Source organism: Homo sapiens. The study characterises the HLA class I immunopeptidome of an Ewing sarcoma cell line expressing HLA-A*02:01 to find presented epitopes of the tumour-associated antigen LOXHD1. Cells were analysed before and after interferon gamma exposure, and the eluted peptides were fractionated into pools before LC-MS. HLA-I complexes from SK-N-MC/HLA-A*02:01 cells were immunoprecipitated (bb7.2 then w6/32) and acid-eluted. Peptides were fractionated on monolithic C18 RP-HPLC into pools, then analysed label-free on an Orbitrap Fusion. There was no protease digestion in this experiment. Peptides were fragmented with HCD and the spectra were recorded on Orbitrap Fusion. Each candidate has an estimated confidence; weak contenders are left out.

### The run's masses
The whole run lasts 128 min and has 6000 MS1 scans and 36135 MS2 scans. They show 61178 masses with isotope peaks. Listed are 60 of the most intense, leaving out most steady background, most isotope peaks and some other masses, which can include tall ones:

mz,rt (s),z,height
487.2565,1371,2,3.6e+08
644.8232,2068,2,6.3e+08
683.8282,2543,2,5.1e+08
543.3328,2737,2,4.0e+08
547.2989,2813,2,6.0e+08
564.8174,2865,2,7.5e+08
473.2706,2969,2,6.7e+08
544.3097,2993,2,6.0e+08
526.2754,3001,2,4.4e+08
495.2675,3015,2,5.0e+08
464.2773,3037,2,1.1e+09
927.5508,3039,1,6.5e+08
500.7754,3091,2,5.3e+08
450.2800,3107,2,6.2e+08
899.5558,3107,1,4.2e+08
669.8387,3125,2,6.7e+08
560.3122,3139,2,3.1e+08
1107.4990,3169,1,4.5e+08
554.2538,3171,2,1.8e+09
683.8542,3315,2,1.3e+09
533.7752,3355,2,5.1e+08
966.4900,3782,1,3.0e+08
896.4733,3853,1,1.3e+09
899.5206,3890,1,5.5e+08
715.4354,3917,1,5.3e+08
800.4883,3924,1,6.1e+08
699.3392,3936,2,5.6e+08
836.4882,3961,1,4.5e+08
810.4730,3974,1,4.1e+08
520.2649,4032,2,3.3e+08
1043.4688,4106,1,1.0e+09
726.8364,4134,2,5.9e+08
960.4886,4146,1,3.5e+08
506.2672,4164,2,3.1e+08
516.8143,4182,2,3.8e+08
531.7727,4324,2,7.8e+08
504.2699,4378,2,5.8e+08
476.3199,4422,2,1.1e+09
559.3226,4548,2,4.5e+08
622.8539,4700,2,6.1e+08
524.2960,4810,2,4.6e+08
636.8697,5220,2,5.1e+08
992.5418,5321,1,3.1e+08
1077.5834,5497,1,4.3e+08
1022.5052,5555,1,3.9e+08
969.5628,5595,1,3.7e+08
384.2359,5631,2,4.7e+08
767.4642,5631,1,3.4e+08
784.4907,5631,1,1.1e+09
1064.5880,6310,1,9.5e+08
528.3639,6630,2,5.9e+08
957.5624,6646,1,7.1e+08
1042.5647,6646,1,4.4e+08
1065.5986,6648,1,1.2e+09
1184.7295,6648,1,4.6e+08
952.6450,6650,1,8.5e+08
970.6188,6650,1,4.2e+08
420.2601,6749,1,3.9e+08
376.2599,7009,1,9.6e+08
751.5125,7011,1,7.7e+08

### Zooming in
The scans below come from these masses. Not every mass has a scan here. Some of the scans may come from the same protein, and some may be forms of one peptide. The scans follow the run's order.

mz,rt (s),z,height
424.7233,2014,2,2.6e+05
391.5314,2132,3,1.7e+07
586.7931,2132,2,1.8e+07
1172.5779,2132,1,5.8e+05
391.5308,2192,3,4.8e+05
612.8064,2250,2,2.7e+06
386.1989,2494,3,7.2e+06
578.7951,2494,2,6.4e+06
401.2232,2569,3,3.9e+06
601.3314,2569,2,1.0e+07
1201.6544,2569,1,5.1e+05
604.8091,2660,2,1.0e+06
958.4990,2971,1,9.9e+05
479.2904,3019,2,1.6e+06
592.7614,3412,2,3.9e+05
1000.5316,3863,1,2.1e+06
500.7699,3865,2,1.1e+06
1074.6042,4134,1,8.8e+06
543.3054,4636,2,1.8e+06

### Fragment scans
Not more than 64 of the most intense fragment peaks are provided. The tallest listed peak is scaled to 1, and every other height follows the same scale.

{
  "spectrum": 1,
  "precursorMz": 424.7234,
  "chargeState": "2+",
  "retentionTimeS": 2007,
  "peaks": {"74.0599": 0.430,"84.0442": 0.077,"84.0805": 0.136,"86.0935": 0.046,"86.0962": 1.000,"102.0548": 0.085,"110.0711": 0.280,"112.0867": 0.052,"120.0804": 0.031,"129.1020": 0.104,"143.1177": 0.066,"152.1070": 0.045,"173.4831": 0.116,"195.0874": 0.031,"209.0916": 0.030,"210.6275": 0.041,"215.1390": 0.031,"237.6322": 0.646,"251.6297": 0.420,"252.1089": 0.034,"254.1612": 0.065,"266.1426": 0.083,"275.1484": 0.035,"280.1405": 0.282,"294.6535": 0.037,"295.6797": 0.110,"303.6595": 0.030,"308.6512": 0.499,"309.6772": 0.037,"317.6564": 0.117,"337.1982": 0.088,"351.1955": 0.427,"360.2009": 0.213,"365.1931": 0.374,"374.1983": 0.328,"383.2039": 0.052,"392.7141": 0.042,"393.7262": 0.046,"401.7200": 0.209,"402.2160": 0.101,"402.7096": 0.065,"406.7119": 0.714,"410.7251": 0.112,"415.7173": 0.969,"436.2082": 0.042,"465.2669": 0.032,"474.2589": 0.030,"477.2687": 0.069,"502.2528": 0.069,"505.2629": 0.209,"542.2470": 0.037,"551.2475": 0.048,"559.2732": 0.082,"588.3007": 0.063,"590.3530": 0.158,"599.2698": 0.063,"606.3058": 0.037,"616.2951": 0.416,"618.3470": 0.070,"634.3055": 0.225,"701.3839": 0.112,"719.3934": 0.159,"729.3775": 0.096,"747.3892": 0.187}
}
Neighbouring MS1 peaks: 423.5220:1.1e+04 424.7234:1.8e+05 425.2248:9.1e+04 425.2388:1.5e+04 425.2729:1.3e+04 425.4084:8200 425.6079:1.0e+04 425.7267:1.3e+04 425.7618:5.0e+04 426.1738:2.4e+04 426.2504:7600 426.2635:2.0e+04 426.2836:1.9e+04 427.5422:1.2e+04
Peak identities: no assignments
Top hit: none found

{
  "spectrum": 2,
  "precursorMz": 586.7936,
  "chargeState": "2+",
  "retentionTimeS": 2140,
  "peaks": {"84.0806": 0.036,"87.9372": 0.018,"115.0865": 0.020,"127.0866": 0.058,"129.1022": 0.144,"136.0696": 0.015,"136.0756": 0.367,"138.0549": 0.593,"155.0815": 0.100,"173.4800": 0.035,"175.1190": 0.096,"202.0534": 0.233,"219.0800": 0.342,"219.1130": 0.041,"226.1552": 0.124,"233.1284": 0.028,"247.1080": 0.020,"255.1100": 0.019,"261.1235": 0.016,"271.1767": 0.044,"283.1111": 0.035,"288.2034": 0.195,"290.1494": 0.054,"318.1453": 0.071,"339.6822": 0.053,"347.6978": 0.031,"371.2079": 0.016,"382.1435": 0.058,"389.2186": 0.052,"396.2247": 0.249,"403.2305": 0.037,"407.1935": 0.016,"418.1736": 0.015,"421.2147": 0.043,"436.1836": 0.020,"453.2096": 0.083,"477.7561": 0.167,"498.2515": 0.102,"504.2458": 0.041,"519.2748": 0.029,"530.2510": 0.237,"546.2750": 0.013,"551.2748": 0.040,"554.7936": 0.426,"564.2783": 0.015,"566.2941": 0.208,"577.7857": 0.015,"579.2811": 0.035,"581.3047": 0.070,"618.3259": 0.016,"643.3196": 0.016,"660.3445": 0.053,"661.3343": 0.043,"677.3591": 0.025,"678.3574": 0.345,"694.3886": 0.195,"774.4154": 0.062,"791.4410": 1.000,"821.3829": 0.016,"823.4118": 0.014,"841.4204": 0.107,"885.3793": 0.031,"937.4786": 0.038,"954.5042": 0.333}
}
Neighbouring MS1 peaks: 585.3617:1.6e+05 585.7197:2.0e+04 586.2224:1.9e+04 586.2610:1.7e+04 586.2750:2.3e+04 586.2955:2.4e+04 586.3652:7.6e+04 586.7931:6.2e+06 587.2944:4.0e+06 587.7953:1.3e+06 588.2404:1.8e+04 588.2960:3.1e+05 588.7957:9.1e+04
Peak identities: 288.2034 y2; 403.2305 y3; 566.2941 y4; 694.3886 y5; 347.6978 y5^2; 791.4410 y6; 396.2247 y6^2; 954.5042 y7; 477.7561 y7^2; 551.2748 y8^2; 219.0800 b2; 382.1435 b3; 885.3793 b7; 271.1767 y2-NH3; 677.3591 y5-NH3; 774.4154 y6-NH3; 937.4786 y7-NH3; 519.2748 y8-CH4SO^2; 155.0815 b2-CH4SO; 318.1453 b3-CH4SO; 821.3829 b7-CH4SO; 554.7936 parent-CH4SO^2; 577.7857 parent-H2O^2; 226.1552 PK internal; 233.1284 YP-CO internal; 261.1235 YP internal; 389.2186 YPK internal; 407.1935 KYD internal; 504.2458 PKYD internal; 660.3445 PKYDR internal; 84.0806 imm K-NH3; 136.0756 imm Y
Top hit: AM[Oxidation]YPKYDRI [99%]
Protein: DNA replication licensing factor MCM2 (MCM2, P49736)

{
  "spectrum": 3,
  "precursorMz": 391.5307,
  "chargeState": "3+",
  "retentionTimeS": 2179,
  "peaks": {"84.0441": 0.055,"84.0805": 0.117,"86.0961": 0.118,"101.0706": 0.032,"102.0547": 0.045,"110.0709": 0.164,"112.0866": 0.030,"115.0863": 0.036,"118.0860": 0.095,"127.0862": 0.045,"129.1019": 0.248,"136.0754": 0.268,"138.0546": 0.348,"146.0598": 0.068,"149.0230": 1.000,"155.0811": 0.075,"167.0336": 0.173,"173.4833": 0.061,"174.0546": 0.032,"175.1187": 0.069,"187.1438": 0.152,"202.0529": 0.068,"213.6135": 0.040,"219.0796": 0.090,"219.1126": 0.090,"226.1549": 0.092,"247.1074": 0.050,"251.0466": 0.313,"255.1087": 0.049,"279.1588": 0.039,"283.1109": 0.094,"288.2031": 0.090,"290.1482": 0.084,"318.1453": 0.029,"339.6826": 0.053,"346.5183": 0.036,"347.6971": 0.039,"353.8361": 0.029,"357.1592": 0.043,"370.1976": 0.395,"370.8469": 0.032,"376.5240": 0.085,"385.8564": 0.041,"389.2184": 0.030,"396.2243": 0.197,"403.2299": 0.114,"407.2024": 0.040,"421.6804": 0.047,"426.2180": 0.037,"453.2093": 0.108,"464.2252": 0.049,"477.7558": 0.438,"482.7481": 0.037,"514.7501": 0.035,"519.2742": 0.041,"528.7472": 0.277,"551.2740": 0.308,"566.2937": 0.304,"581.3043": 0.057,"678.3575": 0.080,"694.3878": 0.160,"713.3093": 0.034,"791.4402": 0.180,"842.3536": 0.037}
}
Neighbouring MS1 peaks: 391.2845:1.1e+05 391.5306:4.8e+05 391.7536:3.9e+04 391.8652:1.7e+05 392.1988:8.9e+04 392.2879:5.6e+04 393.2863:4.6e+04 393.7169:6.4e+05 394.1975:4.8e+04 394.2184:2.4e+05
The same neutral mass as scan 2, at another charge. Recurring here: scan 2's y3, y4, y5, y5^2, y6, y6^2, y7^2 and y8^2.
Peak identities: 288.2031 y2; 403.2299 y3; 566.2937 y4; 694.3878 y5; 347.6971 y5^2; 791.4402 y6; 396.2243 y6^2; 477.7558 y7^2; 551.2740 y8^2; 219.0796 b2; 519.2742 y8-CH4SO^2; 155.0811 b2-CH4SO; 318.1453 b3-CH4SO; 370.1976 parent-CH4SO^3; 385.8564 parent-NH3^3; 389.2184 YPK internal; 84.0805 imm K-NH3; 86.0961 imm L/I; 112.0866 imm R-NH3; 136.0754 imm Y
Top hit: AM[Oxidation]YPKYDRI [99%]
Protein: DNA replication licensing factor MCM2 (MCM2, P49736)

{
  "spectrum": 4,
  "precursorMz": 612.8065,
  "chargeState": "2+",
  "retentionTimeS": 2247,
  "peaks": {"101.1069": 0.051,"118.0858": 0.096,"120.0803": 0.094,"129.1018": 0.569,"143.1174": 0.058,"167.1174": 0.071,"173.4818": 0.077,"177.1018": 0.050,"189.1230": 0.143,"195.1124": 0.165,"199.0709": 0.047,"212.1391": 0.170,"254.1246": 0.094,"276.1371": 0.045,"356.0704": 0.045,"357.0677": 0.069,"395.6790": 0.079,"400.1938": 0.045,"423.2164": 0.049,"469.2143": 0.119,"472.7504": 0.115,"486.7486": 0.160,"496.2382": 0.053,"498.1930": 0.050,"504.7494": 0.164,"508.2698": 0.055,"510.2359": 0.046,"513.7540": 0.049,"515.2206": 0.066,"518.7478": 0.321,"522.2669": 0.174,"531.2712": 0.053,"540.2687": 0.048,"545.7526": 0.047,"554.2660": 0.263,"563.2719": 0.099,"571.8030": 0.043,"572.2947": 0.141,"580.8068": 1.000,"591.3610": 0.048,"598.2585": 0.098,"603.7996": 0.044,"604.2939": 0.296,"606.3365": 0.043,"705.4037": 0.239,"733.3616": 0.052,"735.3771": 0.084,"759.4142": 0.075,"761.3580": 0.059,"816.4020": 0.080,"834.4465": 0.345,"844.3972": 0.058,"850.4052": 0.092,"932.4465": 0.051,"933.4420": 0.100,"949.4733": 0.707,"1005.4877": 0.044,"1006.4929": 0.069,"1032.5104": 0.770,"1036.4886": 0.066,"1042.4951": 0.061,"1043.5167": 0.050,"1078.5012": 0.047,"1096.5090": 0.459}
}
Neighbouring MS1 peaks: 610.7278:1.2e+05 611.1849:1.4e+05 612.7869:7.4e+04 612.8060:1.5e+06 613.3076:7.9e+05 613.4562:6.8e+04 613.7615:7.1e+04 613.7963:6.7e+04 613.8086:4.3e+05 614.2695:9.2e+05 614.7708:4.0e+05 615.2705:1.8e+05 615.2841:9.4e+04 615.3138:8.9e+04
Peak identities: 118.0858 y1; 189.1230 y2; 591.3610 y5; 705.4037 y6; 834.4465 y7; 949.4733 y8; 1096.5090 y9; 276.1371 b2; 395.6790 b6^2; 469.2143 b7^2; 1036.4886 b8; 518.7478 b8^2; 554.2660 b9^2; 932.4465 y8-NH3; 1032.5104 y9-CH4SO; 1078.5012 y9-H2O; 212.1391 b2-CH4SO; 510.2359 b8-NH3^2; 545.7526 b9-NH3^2; 101.1069 a1; 580.8068 parent-CH4SO^2; 603.7996 parent-H2O^2; 604.2939 parent-NH3^2; 400.1938 ENR internal; 515.2206 DENR internal; 120.0803 imm F
Top hit: KM[Oxidation]DENRFVAV [99%]
Protein: Dihydropyrimidinase-related protein 5 (DPYSL5, Q9BPU6) (or a close relative)

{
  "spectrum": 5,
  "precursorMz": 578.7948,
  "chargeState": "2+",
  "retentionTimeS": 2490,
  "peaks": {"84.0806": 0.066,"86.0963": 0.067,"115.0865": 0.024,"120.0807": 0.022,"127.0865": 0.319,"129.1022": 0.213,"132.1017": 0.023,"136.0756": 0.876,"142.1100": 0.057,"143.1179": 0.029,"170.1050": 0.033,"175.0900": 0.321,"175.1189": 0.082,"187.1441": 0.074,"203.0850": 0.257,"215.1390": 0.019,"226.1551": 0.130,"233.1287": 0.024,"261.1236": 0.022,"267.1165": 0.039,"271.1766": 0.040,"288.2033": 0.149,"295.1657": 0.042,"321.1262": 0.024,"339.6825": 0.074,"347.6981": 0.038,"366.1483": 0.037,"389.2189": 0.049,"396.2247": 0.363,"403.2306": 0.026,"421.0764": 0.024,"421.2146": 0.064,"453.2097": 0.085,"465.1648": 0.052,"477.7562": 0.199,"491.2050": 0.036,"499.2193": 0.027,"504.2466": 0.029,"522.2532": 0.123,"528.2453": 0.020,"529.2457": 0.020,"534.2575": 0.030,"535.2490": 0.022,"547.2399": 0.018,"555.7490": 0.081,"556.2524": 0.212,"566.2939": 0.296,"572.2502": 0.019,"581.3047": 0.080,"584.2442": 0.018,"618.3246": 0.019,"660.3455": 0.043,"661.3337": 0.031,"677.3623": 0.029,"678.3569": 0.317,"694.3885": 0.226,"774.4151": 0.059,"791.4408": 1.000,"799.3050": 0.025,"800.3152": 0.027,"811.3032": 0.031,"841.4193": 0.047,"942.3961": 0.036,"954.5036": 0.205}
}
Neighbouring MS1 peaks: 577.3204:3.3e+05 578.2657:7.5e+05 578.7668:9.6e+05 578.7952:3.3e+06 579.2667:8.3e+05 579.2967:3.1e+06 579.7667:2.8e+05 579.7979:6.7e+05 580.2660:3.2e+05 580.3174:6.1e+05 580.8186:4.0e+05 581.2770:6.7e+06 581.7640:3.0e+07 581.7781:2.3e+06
Against scan 3, the neutral mass is about 16.00 Da lighter. The peaks in common include scan 3's y2, y3, y4, y5, y5^2, y6, y6^2 and y7^2. Moved by the same mass: that scan's b2 to 203.0850.
Peak identities: 132.1017 y1; 288.2033 y2; 403.2306 y3; 566.2939 y4; 694.3885 y5; 347.6981 y5^2; 791.4408 y6; 396.2247 y6^2; 954.5036 y7; 477.7562 y7^2; 203.0850 b2; 366.1483 b3; 271.1766 y2-NH3; 677.3623 y5-NH3; 774.4151 y6-NH3; 504.2466 b8-H2O^2; 175.0900 a2; 226.1551 PK internal; 233.1287 YP-CO internal; 261.1236 YP internal; 389.2189 YPK internal; 660.3455 PKYDR internal; 84.0806 imm K-NH3; 86.0963 imm L/I; 136.0756 imm Y
Top hit: AMYPKYDRI [99%]
Protein: DNA replication licensing factor MCM2 (MCM2, P49736)

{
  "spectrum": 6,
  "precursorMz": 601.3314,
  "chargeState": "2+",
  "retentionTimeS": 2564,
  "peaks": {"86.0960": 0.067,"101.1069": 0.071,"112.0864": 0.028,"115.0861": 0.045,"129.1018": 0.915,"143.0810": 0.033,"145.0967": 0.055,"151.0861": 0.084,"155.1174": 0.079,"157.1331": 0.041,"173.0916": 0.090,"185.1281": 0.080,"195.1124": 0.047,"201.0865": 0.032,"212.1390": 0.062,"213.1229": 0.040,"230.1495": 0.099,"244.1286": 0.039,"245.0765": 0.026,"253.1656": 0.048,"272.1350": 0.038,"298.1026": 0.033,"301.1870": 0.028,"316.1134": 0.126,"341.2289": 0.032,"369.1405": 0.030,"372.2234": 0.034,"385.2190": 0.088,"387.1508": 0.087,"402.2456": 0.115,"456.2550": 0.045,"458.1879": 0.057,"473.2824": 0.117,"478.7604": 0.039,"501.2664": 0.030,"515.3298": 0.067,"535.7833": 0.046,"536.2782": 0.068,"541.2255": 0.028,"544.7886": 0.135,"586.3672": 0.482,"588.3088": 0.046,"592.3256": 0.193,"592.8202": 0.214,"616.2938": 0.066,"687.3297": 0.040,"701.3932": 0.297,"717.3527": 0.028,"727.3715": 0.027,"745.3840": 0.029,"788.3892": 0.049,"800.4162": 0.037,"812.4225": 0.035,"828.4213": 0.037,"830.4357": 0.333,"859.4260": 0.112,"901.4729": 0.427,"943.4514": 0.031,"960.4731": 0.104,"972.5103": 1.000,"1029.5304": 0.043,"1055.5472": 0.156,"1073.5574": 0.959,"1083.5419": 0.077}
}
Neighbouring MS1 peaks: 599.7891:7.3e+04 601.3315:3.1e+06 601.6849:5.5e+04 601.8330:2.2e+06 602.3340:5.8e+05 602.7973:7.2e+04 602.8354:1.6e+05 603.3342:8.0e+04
Peak identities: 402.2456 y3; 515.3298 y4; 586.3672 y5; 701.3932 y6; 830.4357 y7; 901.4729 y8; 972.5103 y9; 1073.5574 y10; 230.1495 b2; 301.1870 b3; 372.2234 b4; 501.2664 b5; 616.2938 b6; 687.3297 b7; 800.4162 b8; 478.7604 b9^2; 535.7833 b10^2; 385.2190 y3-NH3; 812.4225 y7-H2O; 1055.5472 y10-H2O; 212.1390 b2-H2O; 213.1229 b2-NH3; 101.1069 a1; 592.3256 parent-H2O^2; 592.8202 parent-NH3^2; 115.0861 AA-CO internal; 143.0810 AA internal; 145.0967 TA-CO internal; 157.1331 AI-CO internal; 173.0916 TA internal; 185.1281 AI internal; 201.0865 AE internal; 244.1286 TAA internal; 245.0765 ED internal; 298.1026 AED-H2O internal; 316.1134 AED internal; 341.2289 AIR internal; 387.1508 AAED internal; 456.2550 DAIR internal; 86.0960 imm L/I; 112.0864 imm R-NH3
Top hit: KTAAEDAIRNL [99%]
Protein: RNA-binding protein 4 (RBM4, Q9BWF3) (or a close relative)

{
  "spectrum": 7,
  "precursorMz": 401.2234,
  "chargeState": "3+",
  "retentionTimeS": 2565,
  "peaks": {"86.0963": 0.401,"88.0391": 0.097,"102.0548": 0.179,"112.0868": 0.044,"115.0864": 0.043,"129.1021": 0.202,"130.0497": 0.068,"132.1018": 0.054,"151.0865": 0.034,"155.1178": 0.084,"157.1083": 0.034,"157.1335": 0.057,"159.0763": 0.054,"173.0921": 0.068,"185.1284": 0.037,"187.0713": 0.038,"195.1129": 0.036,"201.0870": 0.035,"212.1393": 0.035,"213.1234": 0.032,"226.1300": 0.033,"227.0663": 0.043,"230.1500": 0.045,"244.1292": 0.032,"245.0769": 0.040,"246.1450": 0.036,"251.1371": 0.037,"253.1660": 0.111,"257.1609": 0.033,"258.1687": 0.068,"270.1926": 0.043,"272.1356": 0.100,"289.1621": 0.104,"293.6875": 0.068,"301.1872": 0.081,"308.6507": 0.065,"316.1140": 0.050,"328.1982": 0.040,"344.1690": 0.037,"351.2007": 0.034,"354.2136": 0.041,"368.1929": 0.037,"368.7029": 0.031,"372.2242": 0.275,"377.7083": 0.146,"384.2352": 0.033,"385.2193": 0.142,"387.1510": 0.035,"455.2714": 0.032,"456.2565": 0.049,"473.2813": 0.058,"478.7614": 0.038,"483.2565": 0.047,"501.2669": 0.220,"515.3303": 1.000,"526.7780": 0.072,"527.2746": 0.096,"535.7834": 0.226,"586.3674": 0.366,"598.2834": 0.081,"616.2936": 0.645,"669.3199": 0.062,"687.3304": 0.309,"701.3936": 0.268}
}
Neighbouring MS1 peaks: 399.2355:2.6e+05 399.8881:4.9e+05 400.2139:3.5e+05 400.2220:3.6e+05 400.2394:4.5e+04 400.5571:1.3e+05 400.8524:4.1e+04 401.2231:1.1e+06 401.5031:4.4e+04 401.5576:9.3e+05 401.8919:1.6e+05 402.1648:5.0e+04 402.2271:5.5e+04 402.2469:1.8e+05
The same neutral mass as scan 6, at another charge and at about the same time. Shared peaks include that scan's b5, b6, b7, b9^2, b10^2, y4, y5 and y6.
Peak identities: 132.1018 y1; 246.1450 y2; 515.3303 y4; 258.1687 y4^2; 586.3674 y5; 293.6875 y5^2; 701.3936 y6; 351.2007 y6^2; 230.1500 b2; 301.1872 b3; 372.2242 b4; 501.2669 b5; 251.1371 b5^2; 616.2936 b6; 308.6507 b6^2; 687.3304 b7; 344.1690 b7^2; 478.7614 b9^2; 535.7834 b10^2; 384.2352 y3-H2O; 385.2193 y3-NH3; 212.1393 b2-H2O; 213.1234 b2-NH3; 354.2136 b4-H2O; 483.2565 b5-H2O; 598.2834 b6-H2O; 669.3199 b7-H2O; 526.7780 b10-H2O^2; 527.2746 b10-NH3^2; 157.1335 AI-CO internal; 159.0763 DA-CO internal; 173.0921 TA internal; 185.1284 AI internal; 187.0713 DA internal; 201.0870 AE internal; 227.0663 ED-H2O internal; 244.1292 TAA internal; 245.0769 ED internal; 270.1926 IR internal; 316.1140 AED internal; 387.1510 AAED internal; 455.2714 AIRN internal; 456.2565 DAIR internal; 86.0963 imm L/I; 88.0391 imm D; 102.0548 imm E; 112.0868 imm R-NH3
Top hit: KTAAEDAIRNL [99%]
Protein: RNA-binding protein 4 (RBM4, Q9BWF3) (or a close relative)

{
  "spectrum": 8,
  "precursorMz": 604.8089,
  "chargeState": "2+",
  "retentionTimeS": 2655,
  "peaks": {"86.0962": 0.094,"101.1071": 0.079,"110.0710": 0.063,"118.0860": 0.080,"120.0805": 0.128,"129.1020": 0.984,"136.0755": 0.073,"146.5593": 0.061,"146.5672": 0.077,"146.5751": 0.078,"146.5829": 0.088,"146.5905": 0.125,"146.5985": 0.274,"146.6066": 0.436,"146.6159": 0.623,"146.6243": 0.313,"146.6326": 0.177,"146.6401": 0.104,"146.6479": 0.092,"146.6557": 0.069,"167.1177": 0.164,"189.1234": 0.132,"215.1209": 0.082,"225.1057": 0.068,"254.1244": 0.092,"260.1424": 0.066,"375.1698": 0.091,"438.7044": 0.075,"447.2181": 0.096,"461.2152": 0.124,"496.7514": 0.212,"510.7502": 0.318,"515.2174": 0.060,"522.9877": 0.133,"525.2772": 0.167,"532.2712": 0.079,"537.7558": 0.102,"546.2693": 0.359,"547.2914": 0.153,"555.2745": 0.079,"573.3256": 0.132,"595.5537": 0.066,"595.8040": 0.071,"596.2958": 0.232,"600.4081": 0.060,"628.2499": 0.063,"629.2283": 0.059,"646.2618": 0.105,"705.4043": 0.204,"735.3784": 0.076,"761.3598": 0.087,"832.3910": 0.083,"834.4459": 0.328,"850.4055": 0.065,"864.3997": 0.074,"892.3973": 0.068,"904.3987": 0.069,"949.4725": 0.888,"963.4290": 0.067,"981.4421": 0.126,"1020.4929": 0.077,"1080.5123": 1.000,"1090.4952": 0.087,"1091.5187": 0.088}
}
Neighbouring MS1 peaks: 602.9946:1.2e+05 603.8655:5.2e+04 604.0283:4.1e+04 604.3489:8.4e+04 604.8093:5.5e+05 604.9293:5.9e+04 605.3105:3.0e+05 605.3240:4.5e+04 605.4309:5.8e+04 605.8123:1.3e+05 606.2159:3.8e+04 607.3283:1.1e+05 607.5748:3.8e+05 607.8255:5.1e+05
Compared with scan 4, this peptide measures about 16.00 Da lighter. The peaks in common include that scan's y1, y2, y6, y7 and y8. Shifted by that mass, divided by the ion's charge: scan 4's b2 to 260.1424, b7^2 to 461.2152, b8 to 1020.4929, b8^2 to 510.7502, b9^2 to 546.2693.
Peak identities: 118.0860 y1; 189.1234 y2; 705.4043 y6; 834.4459 y7; 949.4725 y8; 1080.5123 y9; 260.1424 b2; 375.1698 b3; 461.2152 b7^2; 1020.4929 b8; 510.7502 b8^2; 546.2693 b9^2; 904.3987 b7-NH3; 537.7558 b9-NH3^2; 101.1071 a1; 595.8040 parent-H2O^2; 596.2958 parent-NH3^2; 515.2174 DENR internal; 120.0805 imm F
Top hit: KMDENRFVAV [99%]
Protein: Dihydropyrimidinase-related protein 5 (DPYSL5, Q9BPU6) (or a close relative)

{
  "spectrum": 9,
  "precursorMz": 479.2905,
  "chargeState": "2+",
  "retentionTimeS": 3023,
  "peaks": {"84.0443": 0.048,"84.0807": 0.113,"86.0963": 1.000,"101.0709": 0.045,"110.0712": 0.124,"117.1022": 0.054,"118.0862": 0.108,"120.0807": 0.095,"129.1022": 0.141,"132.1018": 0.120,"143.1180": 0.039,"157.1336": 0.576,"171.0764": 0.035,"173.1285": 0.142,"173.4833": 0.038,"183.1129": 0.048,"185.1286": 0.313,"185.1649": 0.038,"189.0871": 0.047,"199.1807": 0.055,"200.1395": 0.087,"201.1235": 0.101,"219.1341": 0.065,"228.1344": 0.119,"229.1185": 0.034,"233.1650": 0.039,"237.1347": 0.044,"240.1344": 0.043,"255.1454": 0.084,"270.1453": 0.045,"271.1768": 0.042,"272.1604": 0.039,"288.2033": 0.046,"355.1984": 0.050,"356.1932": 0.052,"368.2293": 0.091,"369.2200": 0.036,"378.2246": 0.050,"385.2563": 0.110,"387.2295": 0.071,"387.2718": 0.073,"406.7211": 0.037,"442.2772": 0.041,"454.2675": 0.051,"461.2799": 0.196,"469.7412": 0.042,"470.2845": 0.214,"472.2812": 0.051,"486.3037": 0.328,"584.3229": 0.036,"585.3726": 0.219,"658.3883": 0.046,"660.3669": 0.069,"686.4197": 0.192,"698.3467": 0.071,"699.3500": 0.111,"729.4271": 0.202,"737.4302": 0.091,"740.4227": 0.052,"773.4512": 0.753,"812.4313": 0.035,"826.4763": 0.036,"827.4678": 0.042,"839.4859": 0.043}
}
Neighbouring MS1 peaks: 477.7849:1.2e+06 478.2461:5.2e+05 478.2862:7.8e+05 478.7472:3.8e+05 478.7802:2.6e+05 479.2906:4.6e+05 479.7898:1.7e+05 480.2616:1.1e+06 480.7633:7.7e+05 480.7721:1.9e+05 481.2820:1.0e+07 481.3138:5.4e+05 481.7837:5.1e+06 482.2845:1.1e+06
Peak identities: 132.1018 y1; 288.2033 y2; 385.2563 y3; 486.3037 y4; 585.3726 y5; 686.4197 y6; 773.4512 y7; 387.2295 y7^2; 185.1286 b2; 272.1604 b3; 472.2812 b5; 826.4763 b8; 271.1768 y2-NH3; 368.2293 y3-NH3; 378.2246 y7-H2O^2; 355.1984 b4-H2O; 454.2675 b5-H2O; 157.1336 a2; 470.2845 parent-H2O^2; 171.0764 ST-H2O internal; 173.1285 LS-CO internal; 183.1129 LS-H2O internal; 189.0871 ST internal; 201.1235 LS internal; 86.0963 imm L/I
Top hit: ALSTVTPRI [99%]
Protein: ATPase family gene 2 protein homolog A (AFG2A, Q8NB90)

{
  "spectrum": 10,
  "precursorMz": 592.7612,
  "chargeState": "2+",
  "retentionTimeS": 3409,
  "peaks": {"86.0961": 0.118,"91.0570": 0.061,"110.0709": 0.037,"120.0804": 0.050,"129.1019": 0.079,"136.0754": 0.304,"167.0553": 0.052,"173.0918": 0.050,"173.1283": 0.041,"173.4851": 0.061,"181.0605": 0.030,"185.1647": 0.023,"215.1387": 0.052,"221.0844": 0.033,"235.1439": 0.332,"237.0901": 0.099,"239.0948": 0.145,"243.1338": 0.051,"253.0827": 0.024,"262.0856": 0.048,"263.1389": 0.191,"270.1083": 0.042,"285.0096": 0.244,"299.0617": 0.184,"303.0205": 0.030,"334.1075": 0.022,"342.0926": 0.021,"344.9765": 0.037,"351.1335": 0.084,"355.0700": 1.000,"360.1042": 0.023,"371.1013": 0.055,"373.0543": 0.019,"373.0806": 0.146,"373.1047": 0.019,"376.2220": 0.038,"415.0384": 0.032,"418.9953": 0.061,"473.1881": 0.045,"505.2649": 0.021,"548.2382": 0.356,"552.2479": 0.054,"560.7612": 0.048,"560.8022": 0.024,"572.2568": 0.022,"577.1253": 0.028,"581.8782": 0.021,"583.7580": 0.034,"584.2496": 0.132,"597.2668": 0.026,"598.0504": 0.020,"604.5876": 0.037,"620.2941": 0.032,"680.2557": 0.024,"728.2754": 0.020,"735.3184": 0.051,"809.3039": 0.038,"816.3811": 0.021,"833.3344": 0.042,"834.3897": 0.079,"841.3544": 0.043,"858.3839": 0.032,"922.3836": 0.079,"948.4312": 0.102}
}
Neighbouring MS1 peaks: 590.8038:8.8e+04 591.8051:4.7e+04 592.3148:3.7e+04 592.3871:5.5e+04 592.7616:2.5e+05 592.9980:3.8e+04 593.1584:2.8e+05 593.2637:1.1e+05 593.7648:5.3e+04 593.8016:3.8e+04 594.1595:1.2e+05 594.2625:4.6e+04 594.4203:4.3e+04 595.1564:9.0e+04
Peak identities: 237.0901 y2; 351.1335 y3; 680.2557 y6; 809.3039 y7; 922.3836 y8; 263.1389 b2; 376.2220 b3; 505.2649 b4; 620.2941 b5; 735.3184 b6; 834.3897 b7; 948.4312 b8; 173.0918 y2-CH4SO; 334.1075 y3-NH3; 858.3839 y8-CH4SO; 816.3811 b7-H2O; 235.1439 a2; 560.7612 parent-CH4SO^2; 583.7580 parent-H2O^2; 584.2496 parent-NH3^2; 342.0926 EDD-H2O internal; 360.1042 EDD internal; 473.1881 IEDD internal; 86.0961 imm L/I; 136.0754 imm Y
Top hit: YVIEDDVNM[Oxidation]A [99%]
Protein: DNA replication licensing factor MCM2 (MCM2, P49736)

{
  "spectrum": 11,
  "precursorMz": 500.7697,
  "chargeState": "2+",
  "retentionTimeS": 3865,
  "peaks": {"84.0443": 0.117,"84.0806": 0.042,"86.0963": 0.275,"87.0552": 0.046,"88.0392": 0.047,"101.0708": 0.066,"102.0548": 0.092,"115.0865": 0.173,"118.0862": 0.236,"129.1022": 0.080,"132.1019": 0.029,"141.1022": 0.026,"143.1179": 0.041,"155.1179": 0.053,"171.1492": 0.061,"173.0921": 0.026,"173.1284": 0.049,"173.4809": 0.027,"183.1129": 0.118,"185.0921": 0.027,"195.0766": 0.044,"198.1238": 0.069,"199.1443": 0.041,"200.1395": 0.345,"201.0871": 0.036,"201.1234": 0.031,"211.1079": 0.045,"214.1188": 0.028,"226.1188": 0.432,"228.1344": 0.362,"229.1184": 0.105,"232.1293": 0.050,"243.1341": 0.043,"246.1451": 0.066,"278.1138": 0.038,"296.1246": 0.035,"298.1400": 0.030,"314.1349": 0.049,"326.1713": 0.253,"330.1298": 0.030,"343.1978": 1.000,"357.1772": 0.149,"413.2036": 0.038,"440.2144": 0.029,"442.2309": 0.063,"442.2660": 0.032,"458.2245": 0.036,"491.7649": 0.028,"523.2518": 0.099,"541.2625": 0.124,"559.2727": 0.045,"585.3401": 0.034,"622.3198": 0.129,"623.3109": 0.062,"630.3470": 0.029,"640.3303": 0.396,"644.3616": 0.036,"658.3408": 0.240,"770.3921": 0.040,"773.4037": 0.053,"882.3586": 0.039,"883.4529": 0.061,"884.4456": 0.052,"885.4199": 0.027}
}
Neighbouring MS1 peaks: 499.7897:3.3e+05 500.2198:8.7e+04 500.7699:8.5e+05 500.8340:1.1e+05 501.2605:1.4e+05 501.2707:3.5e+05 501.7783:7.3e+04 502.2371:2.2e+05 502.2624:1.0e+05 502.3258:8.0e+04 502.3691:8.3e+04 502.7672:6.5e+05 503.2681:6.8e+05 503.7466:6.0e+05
Peak identities: 118.0862 y1; 246.1451 y2; 343.1978 y3; 442.2660 y4; 644.3616 y6; 773.4037 y7; 228.1344 b2; 357.1772 b3; 458.2245 b4; 559.2727 b5; 658.3408 b6; 883.4529 b8; 229.1184 y2-NH3; 326.1713 y3-NH3; 211.1079 b2-NH3; 440.2144 b4-H2O; 541.2625 b5-H2O; 640.3303 b6-H2O; 87.0552 a1; 200.1395 a2; 630.3470 a6; 491.7649 parent-H2O^2; 173.1284 TV-CO internal; 183.1129 TV-H2O internal; 198.1238 PQ-CO internal; 201.1234 TV internal; 226.1188 PQ internal; 243.1341 LE internal; 84.0443 imm E-H2O; 86.0963 imm L/I; 101.0708 imm Q; 102.0548 imm E
Top hit: NLETTVPQV [99%]
Protein: Alpha-tubulin N-acetyltransferase 1 (ATAT1, Q5SQI0)

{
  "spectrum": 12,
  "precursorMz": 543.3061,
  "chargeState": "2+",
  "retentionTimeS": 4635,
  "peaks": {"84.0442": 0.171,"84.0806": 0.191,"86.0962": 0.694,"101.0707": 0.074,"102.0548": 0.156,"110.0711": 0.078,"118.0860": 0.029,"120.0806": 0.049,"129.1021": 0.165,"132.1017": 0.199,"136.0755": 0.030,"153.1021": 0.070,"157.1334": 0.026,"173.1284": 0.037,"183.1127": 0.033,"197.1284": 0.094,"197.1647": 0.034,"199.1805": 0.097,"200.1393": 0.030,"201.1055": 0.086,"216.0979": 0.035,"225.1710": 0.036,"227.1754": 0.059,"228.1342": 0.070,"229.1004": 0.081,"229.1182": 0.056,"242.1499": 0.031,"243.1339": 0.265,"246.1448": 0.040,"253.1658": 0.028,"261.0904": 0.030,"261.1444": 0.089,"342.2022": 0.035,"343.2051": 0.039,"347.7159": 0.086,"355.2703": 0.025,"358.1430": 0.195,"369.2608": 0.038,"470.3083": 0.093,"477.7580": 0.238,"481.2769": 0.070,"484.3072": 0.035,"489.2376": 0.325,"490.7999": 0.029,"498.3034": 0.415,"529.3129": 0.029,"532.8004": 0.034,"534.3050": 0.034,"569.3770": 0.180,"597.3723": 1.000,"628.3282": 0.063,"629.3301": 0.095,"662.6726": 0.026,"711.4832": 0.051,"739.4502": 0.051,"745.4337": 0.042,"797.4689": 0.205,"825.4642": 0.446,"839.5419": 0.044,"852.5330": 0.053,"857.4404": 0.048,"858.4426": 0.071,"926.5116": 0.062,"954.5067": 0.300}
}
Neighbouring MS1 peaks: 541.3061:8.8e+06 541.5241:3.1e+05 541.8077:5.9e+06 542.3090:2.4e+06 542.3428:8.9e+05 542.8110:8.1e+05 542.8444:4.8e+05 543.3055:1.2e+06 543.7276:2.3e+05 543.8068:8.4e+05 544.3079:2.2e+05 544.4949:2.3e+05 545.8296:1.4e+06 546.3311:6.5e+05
Peak identities: 132.1017 y1; 261.1444 y2; 489.2376 y4; 369.2608 b3; 498.3034 b4; 597.3723 b5; 347.7159 b6^2; 825.4642 b7; 954.5067 b8; 477.7580 b8^2; 243.1339 y2-H2O; 253.1658 b2-NH3; 481.2769 b4-NH3; 470.3083 a4; 569.3770 a5; 797.4689 a7; 926.5116 a8; 534.3050 parent-H2O^2; 197.1284 VP internal; 201.1055 PM-CO internal; 229.1004 PM internal; 229.1182 VE internal; 261.0904 ME internal; 342.2022 LVE internal; 358.1430 PME internal; 84.0442 imm E-H2O; 86.0962 imm L/I; 102.0548 imm E
Top hit: RLVEVPMEL [99%]
Protein: Leucine-rich repeat and calponin homology domain-containing protein 1 (LRCH1, Q9Y2L9)

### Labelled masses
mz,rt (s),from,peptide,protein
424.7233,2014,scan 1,unknown,-
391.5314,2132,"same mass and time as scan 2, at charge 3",AM[Oxidation]YPKYDRI,MCM2
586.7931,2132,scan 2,AM[Oxidation]YPKYDRI,MCM2
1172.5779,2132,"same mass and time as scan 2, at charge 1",AM[Oxidation]YPKYDRI,MCM2
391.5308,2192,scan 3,AM[Oxidation]YPKYDRI,MCM2
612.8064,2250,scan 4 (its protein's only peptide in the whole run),KM[Oxidation]DENRFVAV,DPYSL5 (or a close relative) (rests on one peptide)
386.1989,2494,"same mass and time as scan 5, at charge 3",AMYPKYDRI,MCM2
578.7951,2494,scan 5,AMYPKYDRI,MCM2
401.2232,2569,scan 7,KTAAEDAIRNL,RBM4 (or a close relative)
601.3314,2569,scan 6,KTAAEDAIRNL,RBM4 (or a close relative)
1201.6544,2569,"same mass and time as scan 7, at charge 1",KTAAEDAIRNL,RBM4 (or a close relative)
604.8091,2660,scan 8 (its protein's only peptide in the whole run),KMDENRFVAV,DPYSL5 (or a close relative) (rests on one peptide)
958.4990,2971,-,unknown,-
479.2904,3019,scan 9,ALSTVTPRI,AFG2A
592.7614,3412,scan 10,YVIEDDVNM[Oxidation]A,MCM2
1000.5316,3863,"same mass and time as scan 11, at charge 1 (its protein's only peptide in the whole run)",NLETTVPQV,ATAT1 (rests on one peptide)
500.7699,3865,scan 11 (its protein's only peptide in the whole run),NLETTVPQV,ATAT1 (rests on one peptide)
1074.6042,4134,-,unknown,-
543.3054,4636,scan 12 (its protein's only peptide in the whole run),RLVEVPMEL,LRCH1 (rests on one peptide)

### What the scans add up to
- Scans 2, 3, 5 and 10: 2 peptides of DNA replication licensing factor MCM2 (MCM2, P49736). These scans cover residues 269-277 and 785-794 of its 904 residues.